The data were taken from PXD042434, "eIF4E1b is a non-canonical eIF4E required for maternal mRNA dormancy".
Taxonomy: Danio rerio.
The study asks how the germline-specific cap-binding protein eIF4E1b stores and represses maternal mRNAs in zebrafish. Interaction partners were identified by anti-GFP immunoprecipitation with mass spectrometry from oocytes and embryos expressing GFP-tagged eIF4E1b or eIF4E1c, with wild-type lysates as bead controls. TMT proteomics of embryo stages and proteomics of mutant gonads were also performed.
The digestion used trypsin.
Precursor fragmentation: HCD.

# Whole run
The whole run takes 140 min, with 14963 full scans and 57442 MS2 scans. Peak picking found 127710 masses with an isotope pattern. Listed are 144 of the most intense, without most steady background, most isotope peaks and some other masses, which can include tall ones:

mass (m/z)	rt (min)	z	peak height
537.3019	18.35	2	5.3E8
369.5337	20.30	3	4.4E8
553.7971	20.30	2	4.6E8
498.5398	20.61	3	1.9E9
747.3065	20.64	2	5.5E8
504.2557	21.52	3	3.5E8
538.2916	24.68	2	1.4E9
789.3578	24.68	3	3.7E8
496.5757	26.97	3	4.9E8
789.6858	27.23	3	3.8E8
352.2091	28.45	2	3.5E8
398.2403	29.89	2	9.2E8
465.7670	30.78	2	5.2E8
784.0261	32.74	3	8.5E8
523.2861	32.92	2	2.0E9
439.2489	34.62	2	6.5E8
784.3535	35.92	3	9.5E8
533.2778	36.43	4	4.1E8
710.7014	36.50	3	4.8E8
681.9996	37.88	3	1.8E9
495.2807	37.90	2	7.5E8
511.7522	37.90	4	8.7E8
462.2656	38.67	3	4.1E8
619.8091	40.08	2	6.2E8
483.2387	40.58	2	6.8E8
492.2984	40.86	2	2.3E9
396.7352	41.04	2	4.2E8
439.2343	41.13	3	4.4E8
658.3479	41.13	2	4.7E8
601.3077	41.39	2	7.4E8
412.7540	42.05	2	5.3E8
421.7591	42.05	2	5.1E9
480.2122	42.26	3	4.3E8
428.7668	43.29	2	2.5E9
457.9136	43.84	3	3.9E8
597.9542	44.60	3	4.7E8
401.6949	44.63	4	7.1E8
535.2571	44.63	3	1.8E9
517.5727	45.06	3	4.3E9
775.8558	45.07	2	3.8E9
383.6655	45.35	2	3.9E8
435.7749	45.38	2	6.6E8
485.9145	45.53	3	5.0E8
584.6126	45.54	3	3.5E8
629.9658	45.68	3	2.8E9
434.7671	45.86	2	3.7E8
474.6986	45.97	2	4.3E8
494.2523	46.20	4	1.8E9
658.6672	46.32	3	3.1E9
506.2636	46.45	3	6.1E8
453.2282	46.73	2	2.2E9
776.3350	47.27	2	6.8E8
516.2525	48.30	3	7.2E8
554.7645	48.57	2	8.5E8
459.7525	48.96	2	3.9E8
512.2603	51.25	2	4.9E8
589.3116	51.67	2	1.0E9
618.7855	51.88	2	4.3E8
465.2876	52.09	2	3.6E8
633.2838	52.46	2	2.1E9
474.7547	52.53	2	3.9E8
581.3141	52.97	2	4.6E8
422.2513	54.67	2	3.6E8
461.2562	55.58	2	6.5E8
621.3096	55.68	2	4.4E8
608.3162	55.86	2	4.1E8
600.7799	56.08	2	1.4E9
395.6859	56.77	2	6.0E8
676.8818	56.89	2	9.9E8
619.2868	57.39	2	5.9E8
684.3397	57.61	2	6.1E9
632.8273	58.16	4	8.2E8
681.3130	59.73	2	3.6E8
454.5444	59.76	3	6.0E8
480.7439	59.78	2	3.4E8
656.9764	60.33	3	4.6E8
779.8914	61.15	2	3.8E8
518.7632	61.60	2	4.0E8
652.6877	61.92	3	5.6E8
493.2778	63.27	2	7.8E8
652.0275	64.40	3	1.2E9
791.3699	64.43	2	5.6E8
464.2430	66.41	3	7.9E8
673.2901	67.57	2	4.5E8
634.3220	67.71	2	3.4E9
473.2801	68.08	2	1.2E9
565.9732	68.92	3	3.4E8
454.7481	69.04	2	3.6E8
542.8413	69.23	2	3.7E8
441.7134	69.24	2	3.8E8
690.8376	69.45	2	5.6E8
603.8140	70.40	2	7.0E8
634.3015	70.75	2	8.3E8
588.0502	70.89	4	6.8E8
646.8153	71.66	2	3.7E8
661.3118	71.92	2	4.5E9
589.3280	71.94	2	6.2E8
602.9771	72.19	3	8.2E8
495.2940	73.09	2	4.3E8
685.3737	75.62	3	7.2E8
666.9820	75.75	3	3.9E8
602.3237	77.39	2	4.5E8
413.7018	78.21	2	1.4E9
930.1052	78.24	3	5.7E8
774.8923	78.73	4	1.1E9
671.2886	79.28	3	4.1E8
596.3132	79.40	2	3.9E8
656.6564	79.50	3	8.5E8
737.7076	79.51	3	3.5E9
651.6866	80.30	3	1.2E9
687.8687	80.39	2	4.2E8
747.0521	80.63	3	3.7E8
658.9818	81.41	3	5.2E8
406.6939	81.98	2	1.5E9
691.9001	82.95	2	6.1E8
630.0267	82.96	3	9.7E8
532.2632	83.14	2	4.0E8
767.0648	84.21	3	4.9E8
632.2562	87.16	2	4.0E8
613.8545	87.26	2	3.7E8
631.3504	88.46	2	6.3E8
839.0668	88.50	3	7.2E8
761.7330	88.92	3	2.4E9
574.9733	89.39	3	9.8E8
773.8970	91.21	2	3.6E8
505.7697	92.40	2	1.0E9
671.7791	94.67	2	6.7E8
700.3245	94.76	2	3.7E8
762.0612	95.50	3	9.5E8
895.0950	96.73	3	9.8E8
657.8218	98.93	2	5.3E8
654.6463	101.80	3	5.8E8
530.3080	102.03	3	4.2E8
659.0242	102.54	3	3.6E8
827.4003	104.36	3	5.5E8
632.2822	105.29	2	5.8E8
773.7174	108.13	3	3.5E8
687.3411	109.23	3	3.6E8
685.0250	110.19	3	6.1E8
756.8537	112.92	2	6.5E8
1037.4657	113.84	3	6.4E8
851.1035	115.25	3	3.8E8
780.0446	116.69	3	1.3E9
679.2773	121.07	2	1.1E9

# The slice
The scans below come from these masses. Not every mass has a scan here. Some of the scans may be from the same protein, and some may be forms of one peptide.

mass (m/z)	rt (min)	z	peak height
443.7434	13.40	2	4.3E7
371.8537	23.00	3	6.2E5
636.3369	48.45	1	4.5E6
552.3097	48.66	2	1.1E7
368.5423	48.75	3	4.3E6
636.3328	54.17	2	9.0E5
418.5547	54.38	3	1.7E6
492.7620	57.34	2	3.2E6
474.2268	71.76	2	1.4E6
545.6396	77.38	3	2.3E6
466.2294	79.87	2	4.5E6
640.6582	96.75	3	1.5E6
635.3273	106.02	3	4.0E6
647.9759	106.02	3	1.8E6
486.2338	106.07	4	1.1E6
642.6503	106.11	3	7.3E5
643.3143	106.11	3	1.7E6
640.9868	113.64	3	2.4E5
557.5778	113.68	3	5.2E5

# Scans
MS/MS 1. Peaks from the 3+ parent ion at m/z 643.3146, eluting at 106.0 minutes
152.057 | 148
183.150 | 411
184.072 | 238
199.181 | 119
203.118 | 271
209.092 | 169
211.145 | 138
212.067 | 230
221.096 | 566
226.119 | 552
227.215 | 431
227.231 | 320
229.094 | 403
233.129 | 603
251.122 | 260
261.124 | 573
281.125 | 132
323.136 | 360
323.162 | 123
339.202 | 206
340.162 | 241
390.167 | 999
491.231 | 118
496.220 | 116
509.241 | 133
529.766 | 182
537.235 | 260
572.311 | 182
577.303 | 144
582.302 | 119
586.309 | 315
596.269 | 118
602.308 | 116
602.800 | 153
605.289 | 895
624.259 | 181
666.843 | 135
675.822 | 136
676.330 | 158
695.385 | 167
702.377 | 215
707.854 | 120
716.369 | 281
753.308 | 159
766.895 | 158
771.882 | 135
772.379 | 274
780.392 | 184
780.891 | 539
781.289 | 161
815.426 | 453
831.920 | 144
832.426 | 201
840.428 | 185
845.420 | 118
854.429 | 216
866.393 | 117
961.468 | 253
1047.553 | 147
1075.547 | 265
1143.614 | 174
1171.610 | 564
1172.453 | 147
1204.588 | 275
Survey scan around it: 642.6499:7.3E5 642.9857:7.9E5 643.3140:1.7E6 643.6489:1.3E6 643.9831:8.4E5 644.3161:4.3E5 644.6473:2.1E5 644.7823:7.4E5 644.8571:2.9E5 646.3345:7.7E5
Interpretation: NNKPQLLEPIPYEFMA plus an aluminium ion in place of three protons (+23.958 Da), site not determined
Confidence: 90%
Protein: Large ribosomal subunit protein eL21 (rpl21, Q6IQQ0)
Interpreted peaks:
  212.067 b2-NH3
  221.096 y2
  229.094 b2
  339.202 int(PQL)
  340.162 b3-NH3
  390.167 int(PYE)
  529.766 b9++
  537.235 int(PYEF)
  577.303 b10-H2O++
  582.302 b5
  586.309 b10++
  605.289 int(PQLLE[Cation:Al])
  695.385 b6
  707.854 b12-NH3++
  716.369 b12++
  771.882 b13-H2O++
  772.379 b13-NH3++
  780.891 b13++
  845.420 b14-H2O++
  854.429 b14++
  961.468 b8
  1143.614 a10
  1171.610 b10

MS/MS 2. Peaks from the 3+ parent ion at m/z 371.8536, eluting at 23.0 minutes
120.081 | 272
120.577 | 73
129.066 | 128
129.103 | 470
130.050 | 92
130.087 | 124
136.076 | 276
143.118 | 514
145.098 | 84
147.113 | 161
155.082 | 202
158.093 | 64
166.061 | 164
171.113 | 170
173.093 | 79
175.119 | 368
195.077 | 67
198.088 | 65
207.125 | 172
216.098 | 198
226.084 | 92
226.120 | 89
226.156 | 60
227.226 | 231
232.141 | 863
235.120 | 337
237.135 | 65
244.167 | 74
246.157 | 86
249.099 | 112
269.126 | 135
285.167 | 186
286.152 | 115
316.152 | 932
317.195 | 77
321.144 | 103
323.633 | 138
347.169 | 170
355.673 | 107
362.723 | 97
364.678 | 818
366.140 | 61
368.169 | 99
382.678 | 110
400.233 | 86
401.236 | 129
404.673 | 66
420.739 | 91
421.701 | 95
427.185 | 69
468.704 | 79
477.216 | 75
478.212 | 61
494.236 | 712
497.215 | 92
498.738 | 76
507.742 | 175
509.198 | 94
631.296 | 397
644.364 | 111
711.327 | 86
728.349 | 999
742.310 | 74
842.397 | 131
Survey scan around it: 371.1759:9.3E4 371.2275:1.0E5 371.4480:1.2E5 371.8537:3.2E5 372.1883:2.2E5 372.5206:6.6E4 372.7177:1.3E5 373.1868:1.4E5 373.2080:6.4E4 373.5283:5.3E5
Interpretation: VATNPHFDGR
Confidence: 99%
Protein: Atl2 protein (atl2, A8KAZ3)
Interpreted peaks:
  120.081 immonium F
  143.118 a2
  145.098 int(AT-CO)
  155.082 int(AT-H2O)
  158.093 y1-NH3
  171.113 b2
  173.093 int(AT)
  175.119 y1
  198.088 int(TN-H2O)
  207.125 int(PH-CO)
  216.098 int(TN)
  232.141 y2
  235.120 int(PH)
  244.167 a3
  316.152 y5++
  347.169 y3
  355.673 y6-H2O++
  364.678 y6++
  421.701 y7++
  477.216 y4-NH3
  494.236 y4
  497.215 int(PHFD)
  498.738 y9-H2O++
  507.742 y9++
  631.296 y5
  711.327 y6-NH3
  728.349 y6
  842.397 y7

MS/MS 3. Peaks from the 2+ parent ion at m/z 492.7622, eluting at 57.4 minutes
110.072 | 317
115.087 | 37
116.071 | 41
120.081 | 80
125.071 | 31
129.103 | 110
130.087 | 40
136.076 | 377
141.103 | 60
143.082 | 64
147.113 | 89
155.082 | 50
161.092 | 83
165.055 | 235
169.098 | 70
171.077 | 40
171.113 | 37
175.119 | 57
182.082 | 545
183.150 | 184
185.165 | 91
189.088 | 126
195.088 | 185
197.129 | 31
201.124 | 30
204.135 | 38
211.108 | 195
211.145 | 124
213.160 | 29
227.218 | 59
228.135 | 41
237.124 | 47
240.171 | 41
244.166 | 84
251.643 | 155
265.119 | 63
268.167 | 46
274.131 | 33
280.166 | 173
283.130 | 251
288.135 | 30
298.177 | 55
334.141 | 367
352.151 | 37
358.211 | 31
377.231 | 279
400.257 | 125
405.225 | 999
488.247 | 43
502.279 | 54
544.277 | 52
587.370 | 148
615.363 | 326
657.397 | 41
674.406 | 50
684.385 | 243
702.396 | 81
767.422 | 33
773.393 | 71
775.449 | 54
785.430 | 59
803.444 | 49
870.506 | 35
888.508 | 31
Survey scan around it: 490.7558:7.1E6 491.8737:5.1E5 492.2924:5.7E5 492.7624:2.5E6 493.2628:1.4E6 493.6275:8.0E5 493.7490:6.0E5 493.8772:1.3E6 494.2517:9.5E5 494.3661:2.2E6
Interpretation: HGPIPLSTY
Confidence: 99%
Protein: Large ribosomal subunit protein eL21 (rpl21, Q6IQQ0)
Interpreted peaks:
  110.072 immonium H
  136.076 immonium Y
  155.082 int(GP)
  161.092 int(ST-CO)
  171.077 int(ST-H2O)
  182.082 y1
  183.150 int(PI-CO)
  189.088 int(ST)
  195.088 b2
  201.124 int(LS)
  211.145 int(PI)
  251.643 b5++
  265.119 y2-H2O
  268.167 int(GPI)
  274.131 b3-H2O
  280.166 int(PLS-H2O)
  283.130 y2
  298.177 int(PLS)
  352.151 y3-H2O
  377.231 a4
  405.225 b4
  502.279 b5
  587.370 a6
  615.363 b6
  684.385 b7-H2O
  702.396 b7
  775.449 a8
  785.430 b8-H2O
  803.444 b8

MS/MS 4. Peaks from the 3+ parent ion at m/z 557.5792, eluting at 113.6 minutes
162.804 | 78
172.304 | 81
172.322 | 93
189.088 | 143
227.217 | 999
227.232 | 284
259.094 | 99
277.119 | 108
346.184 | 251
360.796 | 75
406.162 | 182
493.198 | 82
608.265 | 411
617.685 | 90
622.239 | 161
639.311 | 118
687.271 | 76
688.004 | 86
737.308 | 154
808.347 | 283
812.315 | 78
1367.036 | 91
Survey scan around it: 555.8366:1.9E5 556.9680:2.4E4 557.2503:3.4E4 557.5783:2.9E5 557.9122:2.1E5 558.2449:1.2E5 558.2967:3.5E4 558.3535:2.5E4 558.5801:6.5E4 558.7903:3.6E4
Interpretation: no confident match

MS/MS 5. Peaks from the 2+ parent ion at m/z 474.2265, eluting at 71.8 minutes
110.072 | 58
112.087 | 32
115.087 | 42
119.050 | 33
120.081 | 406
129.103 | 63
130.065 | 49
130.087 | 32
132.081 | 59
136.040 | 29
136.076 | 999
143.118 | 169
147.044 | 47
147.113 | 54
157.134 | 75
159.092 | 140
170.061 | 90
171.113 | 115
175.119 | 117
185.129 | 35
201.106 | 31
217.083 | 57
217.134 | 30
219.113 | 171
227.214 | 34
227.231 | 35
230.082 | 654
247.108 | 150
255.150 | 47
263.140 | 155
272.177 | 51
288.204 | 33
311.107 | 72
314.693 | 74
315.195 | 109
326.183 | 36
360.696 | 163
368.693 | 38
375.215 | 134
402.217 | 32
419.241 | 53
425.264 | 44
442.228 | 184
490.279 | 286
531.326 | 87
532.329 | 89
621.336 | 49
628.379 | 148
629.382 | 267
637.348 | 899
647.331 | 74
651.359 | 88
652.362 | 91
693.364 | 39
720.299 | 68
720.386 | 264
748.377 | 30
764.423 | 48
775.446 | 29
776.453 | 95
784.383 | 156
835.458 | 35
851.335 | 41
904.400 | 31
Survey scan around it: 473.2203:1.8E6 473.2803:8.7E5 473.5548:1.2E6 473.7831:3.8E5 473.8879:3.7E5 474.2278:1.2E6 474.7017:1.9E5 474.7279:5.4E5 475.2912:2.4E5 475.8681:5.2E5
Interpretation: YM[Oxidation]FARPF
Confidence: 99%
Protein: Large ribosomal subunit protein eL21 (rpl21, Q6IQQ0)
Interpreted peaks:
  112.087 immonium R-NH3
  120.081 immonium F
  136.076 immonium Y
  247.108 b2-CH4SO
  263.140 y2
  311.107 b2
  375.215 int(FAR)
  402.217 y3-NH3
  419.241 y3
  442.228 parent-CH4SO++
  490.279 y4
  637.348 y5
  720.386 y6-CH4SO
  784.383 y6

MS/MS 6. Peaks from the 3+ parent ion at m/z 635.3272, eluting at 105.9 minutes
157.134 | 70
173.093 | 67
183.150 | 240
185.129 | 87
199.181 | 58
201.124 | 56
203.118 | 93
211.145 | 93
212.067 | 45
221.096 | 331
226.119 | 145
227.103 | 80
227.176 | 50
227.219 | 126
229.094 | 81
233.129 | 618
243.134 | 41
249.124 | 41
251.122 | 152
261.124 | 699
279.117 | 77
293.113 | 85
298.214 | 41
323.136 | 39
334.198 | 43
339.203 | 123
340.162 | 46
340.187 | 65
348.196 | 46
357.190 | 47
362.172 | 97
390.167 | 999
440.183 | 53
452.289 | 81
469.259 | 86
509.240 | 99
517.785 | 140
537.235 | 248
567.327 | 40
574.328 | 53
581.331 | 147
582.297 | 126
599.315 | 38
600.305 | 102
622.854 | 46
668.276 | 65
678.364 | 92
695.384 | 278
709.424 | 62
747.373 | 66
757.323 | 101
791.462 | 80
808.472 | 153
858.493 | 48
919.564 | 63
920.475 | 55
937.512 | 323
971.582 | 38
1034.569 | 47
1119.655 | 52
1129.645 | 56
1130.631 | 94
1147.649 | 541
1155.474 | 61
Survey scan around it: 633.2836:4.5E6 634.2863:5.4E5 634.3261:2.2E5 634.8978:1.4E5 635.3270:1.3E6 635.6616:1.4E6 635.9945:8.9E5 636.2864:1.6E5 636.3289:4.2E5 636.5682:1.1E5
Compared with scan 1, this peptide measures about 23.96 Da lighter. Recurring here: that scan's b2, b5, b6 and y2. Moved by the same mass, divided by the ion's charge: scan 1's b8 to 937.512, b9++ to 517.785, b10 to 1147.649, b10++ to 574.328.
Interpretation: NNKPQLLEPIPYEFMA
Confidence: 99%
Protein: Large ribosomal subunit protein eL21 (rpl21, Q6IQQ0)
Interpreted peaks:
  212.067 b2-NH3
  221.096 y2
  229.094 b2
  339.203 int(PQL)
  340.162 b3-NH3
  340.187 int(LEP)
  348.196 b6++
  357.190 b3
  390.167 int(PYE)
  440.183 int(YEF)
  452.289 int(PQLL)
  469.259 b8++
  517.785 b9++
  537.235 int(PYEF)
  574.328 b10++
  581.331 int(PQLLE)
  582.297 b5
  600.305 int(PIPYE)
  622.854 b11++
  668.276 int(PYEFM)
  678.364 b6-NH3
  695.384 b6
  747.373 int(PIPYEF)
  757.323 y6
  808.472 b7
  937.512 b8
  1034.569 b9
  1119.655 a10
  1129.645 b10-H2O
  1130.631 b10-NH3
  1147.649 b10

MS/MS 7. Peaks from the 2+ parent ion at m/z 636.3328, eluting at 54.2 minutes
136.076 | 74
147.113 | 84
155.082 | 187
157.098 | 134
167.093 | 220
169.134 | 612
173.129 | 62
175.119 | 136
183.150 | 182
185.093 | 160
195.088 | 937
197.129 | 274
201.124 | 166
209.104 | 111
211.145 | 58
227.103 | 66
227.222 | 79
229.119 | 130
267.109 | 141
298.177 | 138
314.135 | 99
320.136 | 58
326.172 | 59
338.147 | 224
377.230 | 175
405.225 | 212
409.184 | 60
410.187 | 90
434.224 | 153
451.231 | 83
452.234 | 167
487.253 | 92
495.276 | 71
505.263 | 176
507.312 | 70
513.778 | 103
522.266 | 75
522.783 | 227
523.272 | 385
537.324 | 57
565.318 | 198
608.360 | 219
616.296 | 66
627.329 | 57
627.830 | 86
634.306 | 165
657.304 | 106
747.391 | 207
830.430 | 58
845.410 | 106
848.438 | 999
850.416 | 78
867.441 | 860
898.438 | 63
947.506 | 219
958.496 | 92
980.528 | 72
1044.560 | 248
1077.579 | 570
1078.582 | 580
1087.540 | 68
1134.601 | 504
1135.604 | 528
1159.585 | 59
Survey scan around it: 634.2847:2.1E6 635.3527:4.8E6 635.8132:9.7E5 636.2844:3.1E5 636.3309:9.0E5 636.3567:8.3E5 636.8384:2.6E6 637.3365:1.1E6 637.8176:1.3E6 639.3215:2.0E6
Interpretation: HGPIPLSTYMR
Confidence: 99%
Protein: Large ribosomal subunit protein eL21 (rpl21, Q6IQQ0)
Interpreted peaks:
  136.076 immonium Y
  167.093 a2
  175.119 y1
  195.088 b2
  298.177 int(PLS)
  377.230 a4
  405.225 b4
  434.224 y7++
  627.329 parent-H2O++
  627.830 parent-H2O++ isotope
  657.304 y5
  850.416 y7-NH3
  867.441 y7
  980.528 y8
  1077.579 y9
  1078.582 y9 isotope
  1134.601 y10
  1135.604 y10 isotope

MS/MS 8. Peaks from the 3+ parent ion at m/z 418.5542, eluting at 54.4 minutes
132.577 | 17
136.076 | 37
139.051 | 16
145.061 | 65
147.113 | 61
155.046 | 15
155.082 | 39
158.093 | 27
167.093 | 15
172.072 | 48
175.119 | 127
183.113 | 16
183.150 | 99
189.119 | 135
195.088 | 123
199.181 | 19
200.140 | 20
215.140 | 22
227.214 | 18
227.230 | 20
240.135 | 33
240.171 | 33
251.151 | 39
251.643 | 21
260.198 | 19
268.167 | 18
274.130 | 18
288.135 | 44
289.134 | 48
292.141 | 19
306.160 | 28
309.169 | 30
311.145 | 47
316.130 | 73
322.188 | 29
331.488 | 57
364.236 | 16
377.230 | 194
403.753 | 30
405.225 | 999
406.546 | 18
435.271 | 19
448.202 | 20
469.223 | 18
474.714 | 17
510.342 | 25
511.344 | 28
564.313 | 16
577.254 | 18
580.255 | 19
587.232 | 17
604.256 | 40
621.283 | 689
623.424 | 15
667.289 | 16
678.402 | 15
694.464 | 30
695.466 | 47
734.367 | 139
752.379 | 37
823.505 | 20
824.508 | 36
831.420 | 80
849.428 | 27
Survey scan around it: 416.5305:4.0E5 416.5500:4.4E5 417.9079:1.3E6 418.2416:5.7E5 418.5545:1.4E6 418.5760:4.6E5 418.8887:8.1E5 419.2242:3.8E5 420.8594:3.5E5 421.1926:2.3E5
Relative to scan 7, this peptide measures about 18.01 Da lighter. Shared peaks include that scan's b2, b4 and y1. Moved by the same mass: that scan's y7 to 849.428.
Interpretation: HGPIPLST[Dehydrated]YMR
Confidence: 55%
Competing matches: HGPIPLS[Dehydrated]TYMR [35%]
Protein: Large ribosomal subunit protein eL21 (rpl21, Q6IQQ0)
Interpreted peaks (first sequence):
  136.076 immonium Y
  155.082 int(GP)
  158.093 y1-NH3
  167.093 a2
  175.119 y1
  195.088 b2
  251.643 b5++
  268.167 int(GPI)
  274.130 b3-H2O
  289.134 y2-NH3
  292.141 b3
  306.160 y2
  311.145 y5-H2O++
  377.230 a4
  405.225 b4
  469.223 y3
  621.283 y5-H2O
  734.367 y6-H2O
  752.379 y6
  831.420 y7-H2O
  849.428 y7

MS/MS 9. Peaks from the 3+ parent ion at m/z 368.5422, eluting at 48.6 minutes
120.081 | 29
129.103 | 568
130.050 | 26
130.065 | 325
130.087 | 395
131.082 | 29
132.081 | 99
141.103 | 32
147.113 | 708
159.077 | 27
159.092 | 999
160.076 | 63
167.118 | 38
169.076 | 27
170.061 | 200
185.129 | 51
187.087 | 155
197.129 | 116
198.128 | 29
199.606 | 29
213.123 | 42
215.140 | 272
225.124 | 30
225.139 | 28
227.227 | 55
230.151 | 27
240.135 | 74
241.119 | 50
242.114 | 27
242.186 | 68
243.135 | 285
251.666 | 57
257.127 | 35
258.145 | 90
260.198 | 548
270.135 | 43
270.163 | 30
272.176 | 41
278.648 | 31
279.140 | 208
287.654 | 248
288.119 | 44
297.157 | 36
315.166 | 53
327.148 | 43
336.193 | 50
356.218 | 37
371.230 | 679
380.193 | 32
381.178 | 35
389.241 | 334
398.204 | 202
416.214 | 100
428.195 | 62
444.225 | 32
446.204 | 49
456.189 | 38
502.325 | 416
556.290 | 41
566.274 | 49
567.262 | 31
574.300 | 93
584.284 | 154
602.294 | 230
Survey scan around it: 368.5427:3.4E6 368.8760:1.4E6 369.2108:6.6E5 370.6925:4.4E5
Interpretation: KEGTWIELK
Confidence: 99%
Protein: Large ribosomal subunit protein eL21 (rpl21, Q6IQQ0)
Interpreted peaks:
  129.103 y1-H2O
  130.087 y1-NH3
  131.082 int(GT-CO)
  147.113 y1
  159.077 int(GT)
  159.092 immonium W
  199.606 b4-H2O++
  215.140 int(IE-CO)
  225.124 int(IE-H2O)
  230.151 a2
  240.135 b2-H2O
  241.119 b2-NH3
  242.186 y2-H2O
  243.135 int(IE)
  251.666 y4++
  258.145 b2
  260.198 y2
  288.119 int(EGT)
  297.157 b3-H2O
  315.166 b3
  336.193 y5-NH3++
  356.218 int(IEL)
  371.230 y3-H2O
  389.241 y3
  398.204 b4-H2O
  416.214 b4
  502.325 y4
  574.300 a5
  584.284 b5-H2O
  602.294 b5

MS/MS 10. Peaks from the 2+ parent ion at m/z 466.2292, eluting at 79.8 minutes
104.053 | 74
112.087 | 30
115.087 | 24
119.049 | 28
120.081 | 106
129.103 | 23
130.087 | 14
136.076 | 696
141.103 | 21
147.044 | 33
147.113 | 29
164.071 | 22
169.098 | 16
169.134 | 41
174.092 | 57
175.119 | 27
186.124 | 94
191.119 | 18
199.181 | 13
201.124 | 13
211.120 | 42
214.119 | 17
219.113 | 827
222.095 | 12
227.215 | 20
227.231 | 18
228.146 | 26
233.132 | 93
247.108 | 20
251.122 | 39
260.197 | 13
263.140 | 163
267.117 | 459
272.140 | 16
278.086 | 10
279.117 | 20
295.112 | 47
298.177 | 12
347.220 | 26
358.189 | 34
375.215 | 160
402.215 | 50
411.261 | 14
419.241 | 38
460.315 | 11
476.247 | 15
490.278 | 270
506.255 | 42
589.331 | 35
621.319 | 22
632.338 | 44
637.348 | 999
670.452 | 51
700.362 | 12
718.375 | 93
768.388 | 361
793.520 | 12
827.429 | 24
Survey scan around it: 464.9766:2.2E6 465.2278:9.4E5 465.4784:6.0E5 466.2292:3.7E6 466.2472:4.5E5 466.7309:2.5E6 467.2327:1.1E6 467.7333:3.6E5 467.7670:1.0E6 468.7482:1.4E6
Relative to scan 5, this peptide measures about 15.99 Da lighter. Shared peaks include scan 5's y2, y3, y4 and y5. Shifted by that mass: scan 5's b2 to 295.112, y6 to 768.388.
Interpretation: YMFARPF
Confidence: 99%
Protein: Large ribosomal subunit protein eL21 (rpl21, Q6IQQ0)
Interpreted peaks:
  104.053 immonium M
  112.087 immonium R-NH3
  120.081 immonium F
  136.076 immonium Y
  191.119 int(FA-CO)
  219.113 int(FA)
  228.146 int(AR)
  251.122 int(MF-CO)
  263.140 y2
  267.117 a2
  279.117 int(MF)
  295.112 b2
  375.215 int(FAR)
  402.215 y3-NH3
  419.241 y3
  490.278 y4
  506.255 int(MFAR)
  637.348 y5
  768.388 y6

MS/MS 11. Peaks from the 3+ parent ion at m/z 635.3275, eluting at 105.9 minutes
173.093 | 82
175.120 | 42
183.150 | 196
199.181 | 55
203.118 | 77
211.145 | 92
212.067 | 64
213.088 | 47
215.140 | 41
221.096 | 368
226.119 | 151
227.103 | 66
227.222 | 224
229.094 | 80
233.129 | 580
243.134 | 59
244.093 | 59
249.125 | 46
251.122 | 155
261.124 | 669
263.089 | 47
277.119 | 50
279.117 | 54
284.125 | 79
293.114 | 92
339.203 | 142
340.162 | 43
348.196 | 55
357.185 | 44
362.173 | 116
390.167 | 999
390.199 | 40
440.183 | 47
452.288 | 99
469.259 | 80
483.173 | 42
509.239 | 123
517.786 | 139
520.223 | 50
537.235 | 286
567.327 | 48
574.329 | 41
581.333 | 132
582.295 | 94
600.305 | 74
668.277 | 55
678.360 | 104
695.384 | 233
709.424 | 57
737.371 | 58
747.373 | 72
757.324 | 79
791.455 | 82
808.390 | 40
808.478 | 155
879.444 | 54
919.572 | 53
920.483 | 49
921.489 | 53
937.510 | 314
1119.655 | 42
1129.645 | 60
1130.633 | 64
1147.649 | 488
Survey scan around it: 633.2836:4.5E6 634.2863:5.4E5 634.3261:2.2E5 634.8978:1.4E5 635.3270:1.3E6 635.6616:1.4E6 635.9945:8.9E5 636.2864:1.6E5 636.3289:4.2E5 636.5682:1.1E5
Same precursor as scan 6 and at about the same time. The peaks in common include that scan's b6++, b8, b8++, b9++, b10, b10++, y2 and y6.
Interpretation: NNKPQLLEPIPYEFMA
Confidence: 99%
Protein: Large ribosomal subunit protein eL21 (rpl21, Q6IQQ0)
Interpreted peaks:
  212.067 b2-NH3
  221.096 y2
  229.094 b2
  339.203 int(PQL)
  340.162 b3-NH3
  348.196 b6++
  357.185 b3
  390.167 int(PYE)
  440.183 int(YEF)
  452.288 int(PQLL)
  469.259 b8++
  517.786 b9++
  537.235 int(PYEF)
  574.329 b10++
  581.333 int(PQLLE)
  582.295 b5
  600.305 int(PIPYE)
  668.277 int(PYEFM)
  678.360 b6-NH3
  695.384 b6
  747.373 int(PIPYEF)
  757.324 y6
  920.483 b8-NH3
  921.489 b8-NH3 isotope
  937.510 b8
  1119.655 a10
  1129.645 b10-H2O
  1130.633 b10-NH3
  1147.649 b10

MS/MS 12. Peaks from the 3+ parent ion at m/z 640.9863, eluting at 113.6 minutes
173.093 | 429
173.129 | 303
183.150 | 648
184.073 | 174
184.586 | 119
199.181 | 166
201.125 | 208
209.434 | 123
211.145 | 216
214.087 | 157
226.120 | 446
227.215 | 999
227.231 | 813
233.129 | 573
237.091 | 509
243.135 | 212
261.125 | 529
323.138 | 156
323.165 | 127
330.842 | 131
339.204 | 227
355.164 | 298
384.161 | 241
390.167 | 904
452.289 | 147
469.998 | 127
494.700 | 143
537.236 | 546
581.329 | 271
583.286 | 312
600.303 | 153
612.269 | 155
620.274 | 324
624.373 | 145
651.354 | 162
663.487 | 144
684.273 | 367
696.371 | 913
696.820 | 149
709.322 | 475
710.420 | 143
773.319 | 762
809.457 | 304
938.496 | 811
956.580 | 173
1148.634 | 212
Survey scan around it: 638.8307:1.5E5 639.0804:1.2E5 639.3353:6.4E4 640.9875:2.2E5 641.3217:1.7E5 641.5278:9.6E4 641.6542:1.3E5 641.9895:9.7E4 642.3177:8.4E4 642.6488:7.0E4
Interpretation: N[Deamidated]NKPQLLEPIPYEFM[Oxidation]A
Confidence: 35%
Competing matches: NN[Deamidated]KPQLLEPIPYEFM[Oxidation]A [30%]; NNKPQ[Deamidated]LLEPIPYEFM[Oxidation]A [20%]
Protein: Large ribosomal subunit protein eL21 (rpl21, Q6IQQ0)
Interpreted peaks (first sequence):
  173.093 y2-CH4SO
  237.091 y2
  339.204 int(PQL)
  384.161 y3
  390.167 int(PYE)
  452.289 int(PQLL)
  537.236 int(PYEF)
  581.329 int(PQLLE)
  583.286 b5
  600.303 int(PIPYE)
  612.269 y5-CH4SO
  684.273 int(PYEFM[Oxidation])
  696.371 b6
  709.322 y6-CH4SO
  773.319 y6
  809.457 b7
  938.496 b8
  1148.634 b10

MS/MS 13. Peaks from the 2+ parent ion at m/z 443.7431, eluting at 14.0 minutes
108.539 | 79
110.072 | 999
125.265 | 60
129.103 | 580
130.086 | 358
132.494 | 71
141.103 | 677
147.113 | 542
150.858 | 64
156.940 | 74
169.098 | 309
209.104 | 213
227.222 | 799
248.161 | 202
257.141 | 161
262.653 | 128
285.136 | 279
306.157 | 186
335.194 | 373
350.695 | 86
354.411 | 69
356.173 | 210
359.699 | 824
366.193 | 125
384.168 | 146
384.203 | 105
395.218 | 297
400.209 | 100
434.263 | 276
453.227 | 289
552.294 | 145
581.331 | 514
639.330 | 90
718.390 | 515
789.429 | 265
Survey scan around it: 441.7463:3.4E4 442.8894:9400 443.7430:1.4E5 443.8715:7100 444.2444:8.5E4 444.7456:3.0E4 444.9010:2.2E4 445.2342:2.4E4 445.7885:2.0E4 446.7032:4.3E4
Interpretation: PAHFVSTK
Confidence: 99%
Protein: Large ribosomal subunit protein eL21 (rpl21, Q6IQQ0)
Interpreted peaks:
  110.072 immonium H
  129.103 y1-H2O
  130.086 y1-NH3
  141.103 a2
  147.113 y1
  169.098 b2
  209.104 int(AH)
  248.161 y2
  257.141 int(HF-CO)
  285.136 int(HF)
  306.157 b3
  335.194 y3
  350.695 y6-H2O++
  356.173 int(AHF)
  359.699 y6++
  384.203 int(HFV)
  395.218 y7++
  434.263 y4
  453.227 b4
  552.294 b5
  581.331 y5
  639.330 b6
  718.390 y6
  789.429 y7

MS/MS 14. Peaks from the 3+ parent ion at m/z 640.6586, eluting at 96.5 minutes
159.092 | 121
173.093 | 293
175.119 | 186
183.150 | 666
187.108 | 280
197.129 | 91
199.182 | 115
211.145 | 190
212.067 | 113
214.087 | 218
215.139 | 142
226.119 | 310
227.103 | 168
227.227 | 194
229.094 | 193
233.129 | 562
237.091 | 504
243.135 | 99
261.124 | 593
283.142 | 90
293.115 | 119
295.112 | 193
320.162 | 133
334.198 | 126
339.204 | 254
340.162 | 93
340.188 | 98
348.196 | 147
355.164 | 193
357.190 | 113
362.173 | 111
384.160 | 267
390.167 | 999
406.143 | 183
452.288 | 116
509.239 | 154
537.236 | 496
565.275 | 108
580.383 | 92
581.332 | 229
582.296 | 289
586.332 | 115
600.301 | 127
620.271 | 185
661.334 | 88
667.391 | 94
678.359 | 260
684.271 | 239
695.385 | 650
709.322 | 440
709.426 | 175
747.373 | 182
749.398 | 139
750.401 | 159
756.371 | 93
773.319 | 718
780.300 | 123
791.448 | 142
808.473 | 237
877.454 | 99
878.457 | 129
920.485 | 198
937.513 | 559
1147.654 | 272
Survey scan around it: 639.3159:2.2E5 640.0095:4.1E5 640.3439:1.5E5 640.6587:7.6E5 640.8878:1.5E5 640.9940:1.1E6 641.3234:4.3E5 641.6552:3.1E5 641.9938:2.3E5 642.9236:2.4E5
Relative to scan 11, the neutral mass is about 15.99 Da heavier. The peaks in common include that scan's b2, b3, b5, b6, b6++, b8 and b10. Shifted by that mass: scan 11's y2 to 237.091, y6 to 773.319.
Interpretation: NNKPQLLEPIPYEFM[Oxidation]A
Confidence: 99%
Protein: Large ribosomal subunit protein eL21 (rpl21, Q6IQQ0)
Interpreted peaks:
  173.093 y2-CH4SO
  212.067 b2-NH3
  229.094 b2
  237.091 y2
  283.142 b5-NH3++
  320.162 y3-CH4SO
  339.204 int(PQL)
  340.162 b3-NH3
  340.188 int(LEP)
  348.196 b6++
  357.190 b3
  384.160 y3
  390.167 int(PYE)
  452.288 int(PQLL)
  537.236 int(PYEF)
  565.275 b5-NH3
  581.332 int(PQLLE)
  582.296 b5
  600.301 int(PIPYE)
  667.391 a6
  678.359 b6-NH3
  684.271 int(PYEFM[Oxidation])
  695.385 b6
  709.322 y6-CH4SO
  747.373 int(PIPYEF)
  773.319 y6
  791.448 b7-NH3
  808.473 b7
  920.485 b8-NH3
  937.513 b8
  1147.654 b10

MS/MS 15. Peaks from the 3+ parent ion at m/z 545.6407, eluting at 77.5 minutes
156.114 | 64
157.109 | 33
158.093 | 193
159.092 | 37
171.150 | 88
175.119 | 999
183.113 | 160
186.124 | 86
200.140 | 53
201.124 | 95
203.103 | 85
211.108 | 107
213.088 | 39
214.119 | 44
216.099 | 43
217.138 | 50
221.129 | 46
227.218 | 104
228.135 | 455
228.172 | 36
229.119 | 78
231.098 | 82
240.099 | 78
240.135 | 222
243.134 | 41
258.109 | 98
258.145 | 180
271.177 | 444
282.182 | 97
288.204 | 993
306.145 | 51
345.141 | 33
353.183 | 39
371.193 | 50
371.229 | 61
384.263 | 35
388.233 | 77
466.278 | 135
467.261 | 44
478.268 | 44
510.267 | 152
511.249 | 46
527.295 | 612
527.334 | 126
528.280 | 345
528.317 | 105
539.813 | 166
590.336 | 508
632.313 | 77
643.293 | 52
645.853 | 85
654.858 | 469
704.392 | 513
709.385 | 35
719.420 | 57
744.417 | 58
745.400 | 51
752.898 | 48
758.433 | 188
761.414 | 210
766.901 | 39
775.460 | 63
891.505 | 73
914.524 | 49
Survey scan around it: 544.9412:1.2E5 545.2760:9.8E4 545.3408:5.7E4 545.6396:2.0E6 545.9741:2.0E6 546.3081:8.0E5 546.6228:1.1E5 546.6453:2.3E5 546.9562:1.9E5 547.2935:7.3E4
Interpretation: unassigned

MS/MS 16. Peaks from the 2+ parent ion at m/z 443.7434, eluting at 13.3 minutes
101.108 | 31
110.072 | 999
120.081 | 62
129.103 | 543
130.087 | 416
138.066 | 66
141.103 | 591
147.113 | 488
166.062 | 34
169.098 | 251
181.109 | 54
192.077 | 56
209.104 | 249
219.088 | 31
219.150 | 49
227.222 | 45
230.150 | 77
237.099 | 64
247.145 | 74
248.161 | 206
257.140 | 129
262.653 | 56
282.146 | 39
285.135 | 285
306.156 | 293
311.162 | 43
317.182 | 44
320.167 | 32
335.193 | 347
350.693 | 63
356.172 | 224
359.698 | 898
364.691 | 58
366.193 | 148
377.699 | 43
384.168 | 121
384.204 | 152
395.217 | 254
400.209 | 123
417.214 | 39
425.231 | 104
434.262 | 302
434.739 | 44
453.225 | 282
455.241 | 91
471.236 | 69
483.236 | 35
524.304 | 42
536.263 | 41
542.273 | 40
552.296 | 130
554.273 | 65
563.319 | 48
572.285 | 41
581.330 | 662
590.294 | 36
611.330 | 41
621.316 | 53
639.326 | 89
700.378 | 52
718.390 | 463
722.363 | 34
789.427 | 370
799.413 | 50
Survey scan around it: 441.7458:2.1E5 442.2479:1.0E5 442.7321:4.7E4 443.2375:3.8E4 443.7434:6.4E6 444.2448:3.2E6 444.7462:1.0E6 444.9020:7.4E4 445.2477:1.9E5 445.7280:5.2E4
Same precursor as scan 13. The peaks in common include that scan's y2, y3, y4, y5, y6, y6++, y7 and y7++.
Interpretation: PAHFVSTK
Confidence: 99%
Protein: Large ribosomal subunit protein eL21 (rpl21, Q6IQQ0)
Interpreted peaks:
  101.108 immonium K
  110.072 immonium H
  120.081 immonium F
  129.103 y1-H2O
  130.087 y1-NH3
  141.103 a2
  147.113 y1
  169.098 b2
  181.109 int(AH-CO)
  209.104 int(AH)
  219.150 int(FV-CO)
  230.150 y2-H2O
  247.145 int(FV)
  248.161 y2
  257.140 int(HF-CO)
  285.135 int(HF)
  306.156 b3
  311.162 b6-H2O++
  317.182 y3-H2O
  320.167 b6++
  335.193 y3
  350.693 y6-H2O++
  356.172 int(AHF)
  359.698 y6++
  384.204 int(HFV)
  395.217 y7++
  425.231 a4
  434.262 y4
  434.739 parent-H2O++
  453.225 b4
  455.241 int(AHFV)
  471.236 int(HFVS)
  552.296 b5
  563.319 y5-H2O
  581.330 y5
  611.330 a6
  621.316 b6-H2O
  639.326 b6
  700.378 y6-H2O
  718.390 y6
  722.363 b7-H2O
  789.427 y7

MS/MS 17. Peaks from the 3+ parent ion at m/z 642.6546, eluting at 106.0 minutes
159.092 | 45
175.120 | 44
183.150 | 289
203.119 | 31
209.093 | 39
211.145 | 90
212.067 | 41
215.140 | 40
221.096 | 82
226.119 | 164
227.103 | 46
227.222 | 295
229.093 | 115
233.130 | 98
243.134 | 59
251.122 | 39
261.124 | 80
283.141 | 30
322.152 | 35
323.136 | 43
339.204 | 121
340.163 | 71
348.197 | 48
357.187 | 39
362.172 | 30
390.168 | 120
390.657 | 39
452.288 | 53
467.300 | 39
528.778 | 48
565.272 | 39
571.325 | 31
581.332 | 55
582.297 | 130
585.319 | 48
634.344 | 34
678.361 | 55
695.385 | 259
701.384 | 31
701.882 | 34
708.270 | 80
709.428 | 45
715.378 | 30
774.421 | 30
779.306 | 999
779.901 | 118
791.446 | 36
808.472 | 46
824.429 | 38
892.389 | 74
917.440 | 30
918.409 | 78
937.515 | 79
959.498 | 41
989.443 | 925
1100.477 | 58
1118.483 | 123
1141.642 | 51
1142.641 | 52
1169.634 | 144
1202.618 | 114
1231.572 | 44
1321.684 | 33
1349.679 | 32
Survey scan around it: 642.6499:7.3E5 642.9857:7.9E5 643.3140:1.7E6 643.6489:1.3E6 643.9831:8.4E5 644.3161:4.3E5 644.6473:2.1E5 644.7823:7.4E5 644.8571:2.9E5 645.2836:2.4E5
Relative to scan 11, the neutral mass is about 21.98 Da heavier. The peaks in common include that scan's b2, b3, b5, b6, b6++ and y2. Shifted by that mass, divided by the ion's charge: that scan's b8 to 959.498, b9++ to 528.778, b10 to 1169.634, b10++ to 585.319.
Interpretation: NNKPQLLEPIPYEFMA + a sodium ion in place of a proton (+21.982 Da) (site open)
Confidence: 90%
Protein: Large ribosomal subunit protein eL21 (rpl21, Q6IQQ0)
Interpreted peaks:
  212.067 b2-NH3
  221.096 y2
  229.093 b2
  283.141 b5-NH3++
  339.204 int(PQL)
  340.163 b3-NH3
  348.197 b6++
  357.187 b3
  362.172 int(LE[Cation:Na]P)
  390.168 int(PYE)
  452.288 int(PQLL)
  467.300 int(KPQL)
  528.778 b9++
  565.272 b5-NH3
  582.297 b5
  585.319 b10++
  678.361 b6-NH3
  695.385 b6
  715.378 b12++
  779.901 b13++
  791.446 b7-NH3
  808.472 b7
  959.498 b8
  1100.477 y9-H2O
  1118.483 y9
  1141.642 a10
  1142.641 a10 isotope
  1169.634 b10
  1231.572 y10

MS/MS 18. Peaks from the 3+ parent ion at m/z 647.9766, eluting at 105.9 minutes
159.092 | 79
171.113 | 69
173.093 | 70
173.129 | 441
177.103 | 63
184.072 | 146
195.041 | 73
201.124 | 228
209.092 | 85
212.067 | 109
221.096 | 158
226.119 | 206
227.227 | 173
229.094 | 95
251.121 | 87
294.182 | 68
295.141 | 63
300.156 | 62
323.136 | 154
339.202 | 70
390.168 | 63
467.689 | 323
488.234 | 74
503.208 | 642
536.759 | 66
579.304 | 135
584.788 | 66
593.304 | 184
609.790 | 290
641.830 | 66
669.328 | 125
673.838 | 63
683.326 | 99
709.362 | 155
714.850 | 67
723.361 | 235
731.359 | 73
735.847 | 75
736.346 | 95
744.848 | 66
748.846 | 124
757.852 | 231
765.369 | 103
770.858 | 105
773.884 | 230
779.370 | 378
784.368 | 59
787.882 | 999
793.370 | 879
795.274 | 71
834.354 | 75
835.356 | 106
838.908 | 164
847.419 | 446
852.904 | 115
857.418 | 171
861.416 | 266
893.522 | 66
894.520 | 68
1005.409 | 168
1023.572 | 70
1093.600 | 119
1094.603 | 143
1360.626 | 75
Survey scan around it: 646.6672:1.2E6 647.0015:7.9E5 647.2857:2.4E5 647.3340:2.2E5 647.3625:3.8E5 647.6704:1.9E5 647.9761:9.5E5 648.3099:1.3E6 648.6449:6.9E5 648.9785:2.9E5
Against scan 11, this peptide measures about 37.95 Da heavier. Shared peaks include that scan's b2 and y2. Shifted by that mass, divided by the ion's charge: that scan's b8++ to 488.234, b9++ to 536.759, b10++ to 593.304.
Interpretation: NNKPQLLEPIPYEFMA, carrying a calcium ion in place of two protons (+37.947 Da) at an undetermined site
Confidence: 90%
Protein: Large ribosomal subunit protein eL21 (rpl21, Q6IQQ0)
Interpreted peaks:
  212.067 b2-NH3
  221.096 y2
  229.094 b2
  339.202 int(PQL)
  390.168 int(PYE)
  488.234 b8++
  536.759 b9++
  584.788 b10-NH3++
  593.304 b10++
  641.830 b11++
  714.850 b12-NH3++
  723.361 b12++
  779.370 b13-NH3++
  787.882 b13++
  852.904 b14-NH3++
  857.418 y14++
  861.416 b14++
  1360.626 y11

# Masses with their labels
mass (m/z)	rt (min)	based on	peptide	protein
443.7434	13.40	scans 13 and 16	PAHFVSTK	rpl21
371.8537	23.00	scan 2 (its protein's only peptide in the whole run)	VATNPHFDGR	atl2 (rests on one peptide)
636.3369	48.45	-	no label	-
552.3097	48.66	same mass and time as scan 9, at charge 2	KEGTWIELK	rpl21
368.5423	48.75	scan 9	KEGTWIELK	rpl21
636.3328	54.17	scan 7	HGPIPLSTYMR	rpl21
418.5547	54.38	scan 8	HGPIPLST[Dehydrated]YMR (site uncertain)	rpl21
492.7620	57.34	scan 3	HGPIPLSTY	rpl21
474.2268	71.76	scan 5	YM[Oxidation]FARPF	rpl21
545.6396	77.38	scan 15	no label	-
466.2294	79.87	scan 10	YMFARPF	rpl21
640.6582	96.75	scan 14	NNKPQLLEPIPYEFM[Oxidation]A	rpl21
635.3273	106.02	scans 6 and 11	NNKPQLLEPIPYEFMA	rpl21
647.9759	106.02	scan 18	NNKPQLLEPIPYEFMA plus a calcium ion in place of two protons (+37.947 Da), site not determined	rpl21
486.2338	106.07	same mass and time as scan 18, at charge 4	NNKPQLLEPIPYEFMA plus a calcium ion in place of two protons (+37.947 Da), site not determined	rpl21
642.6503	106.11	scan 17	NNKPQLLEPIPYEFMA and a sodium ion in place of a proton (+21.982 Da), position not fixed by the fragments	rpl21
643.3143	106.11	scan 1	NNKPQLLEPIPYEFMA plus an aluminium ion in place of three protons (+23.958 Da), site not determined	rpl21
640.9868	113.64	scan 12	N[Deamidated]NKPQLLEPIPYEFM[Oxidation]A (site uncertain)	rpl21
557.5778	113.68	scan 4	no label	-

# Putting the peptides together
- Scans 1, 3, 5, 6, 7, 8, 9, 10, 11, 12, 13, 14, 16, 17 and 18: 6 peptides of Large ribosomal subunit protein eL21 (rpl21, Q6IQQ0). These scans cover residues 13-19, 22-32, 121-129 and 137-160 of its 160 residues.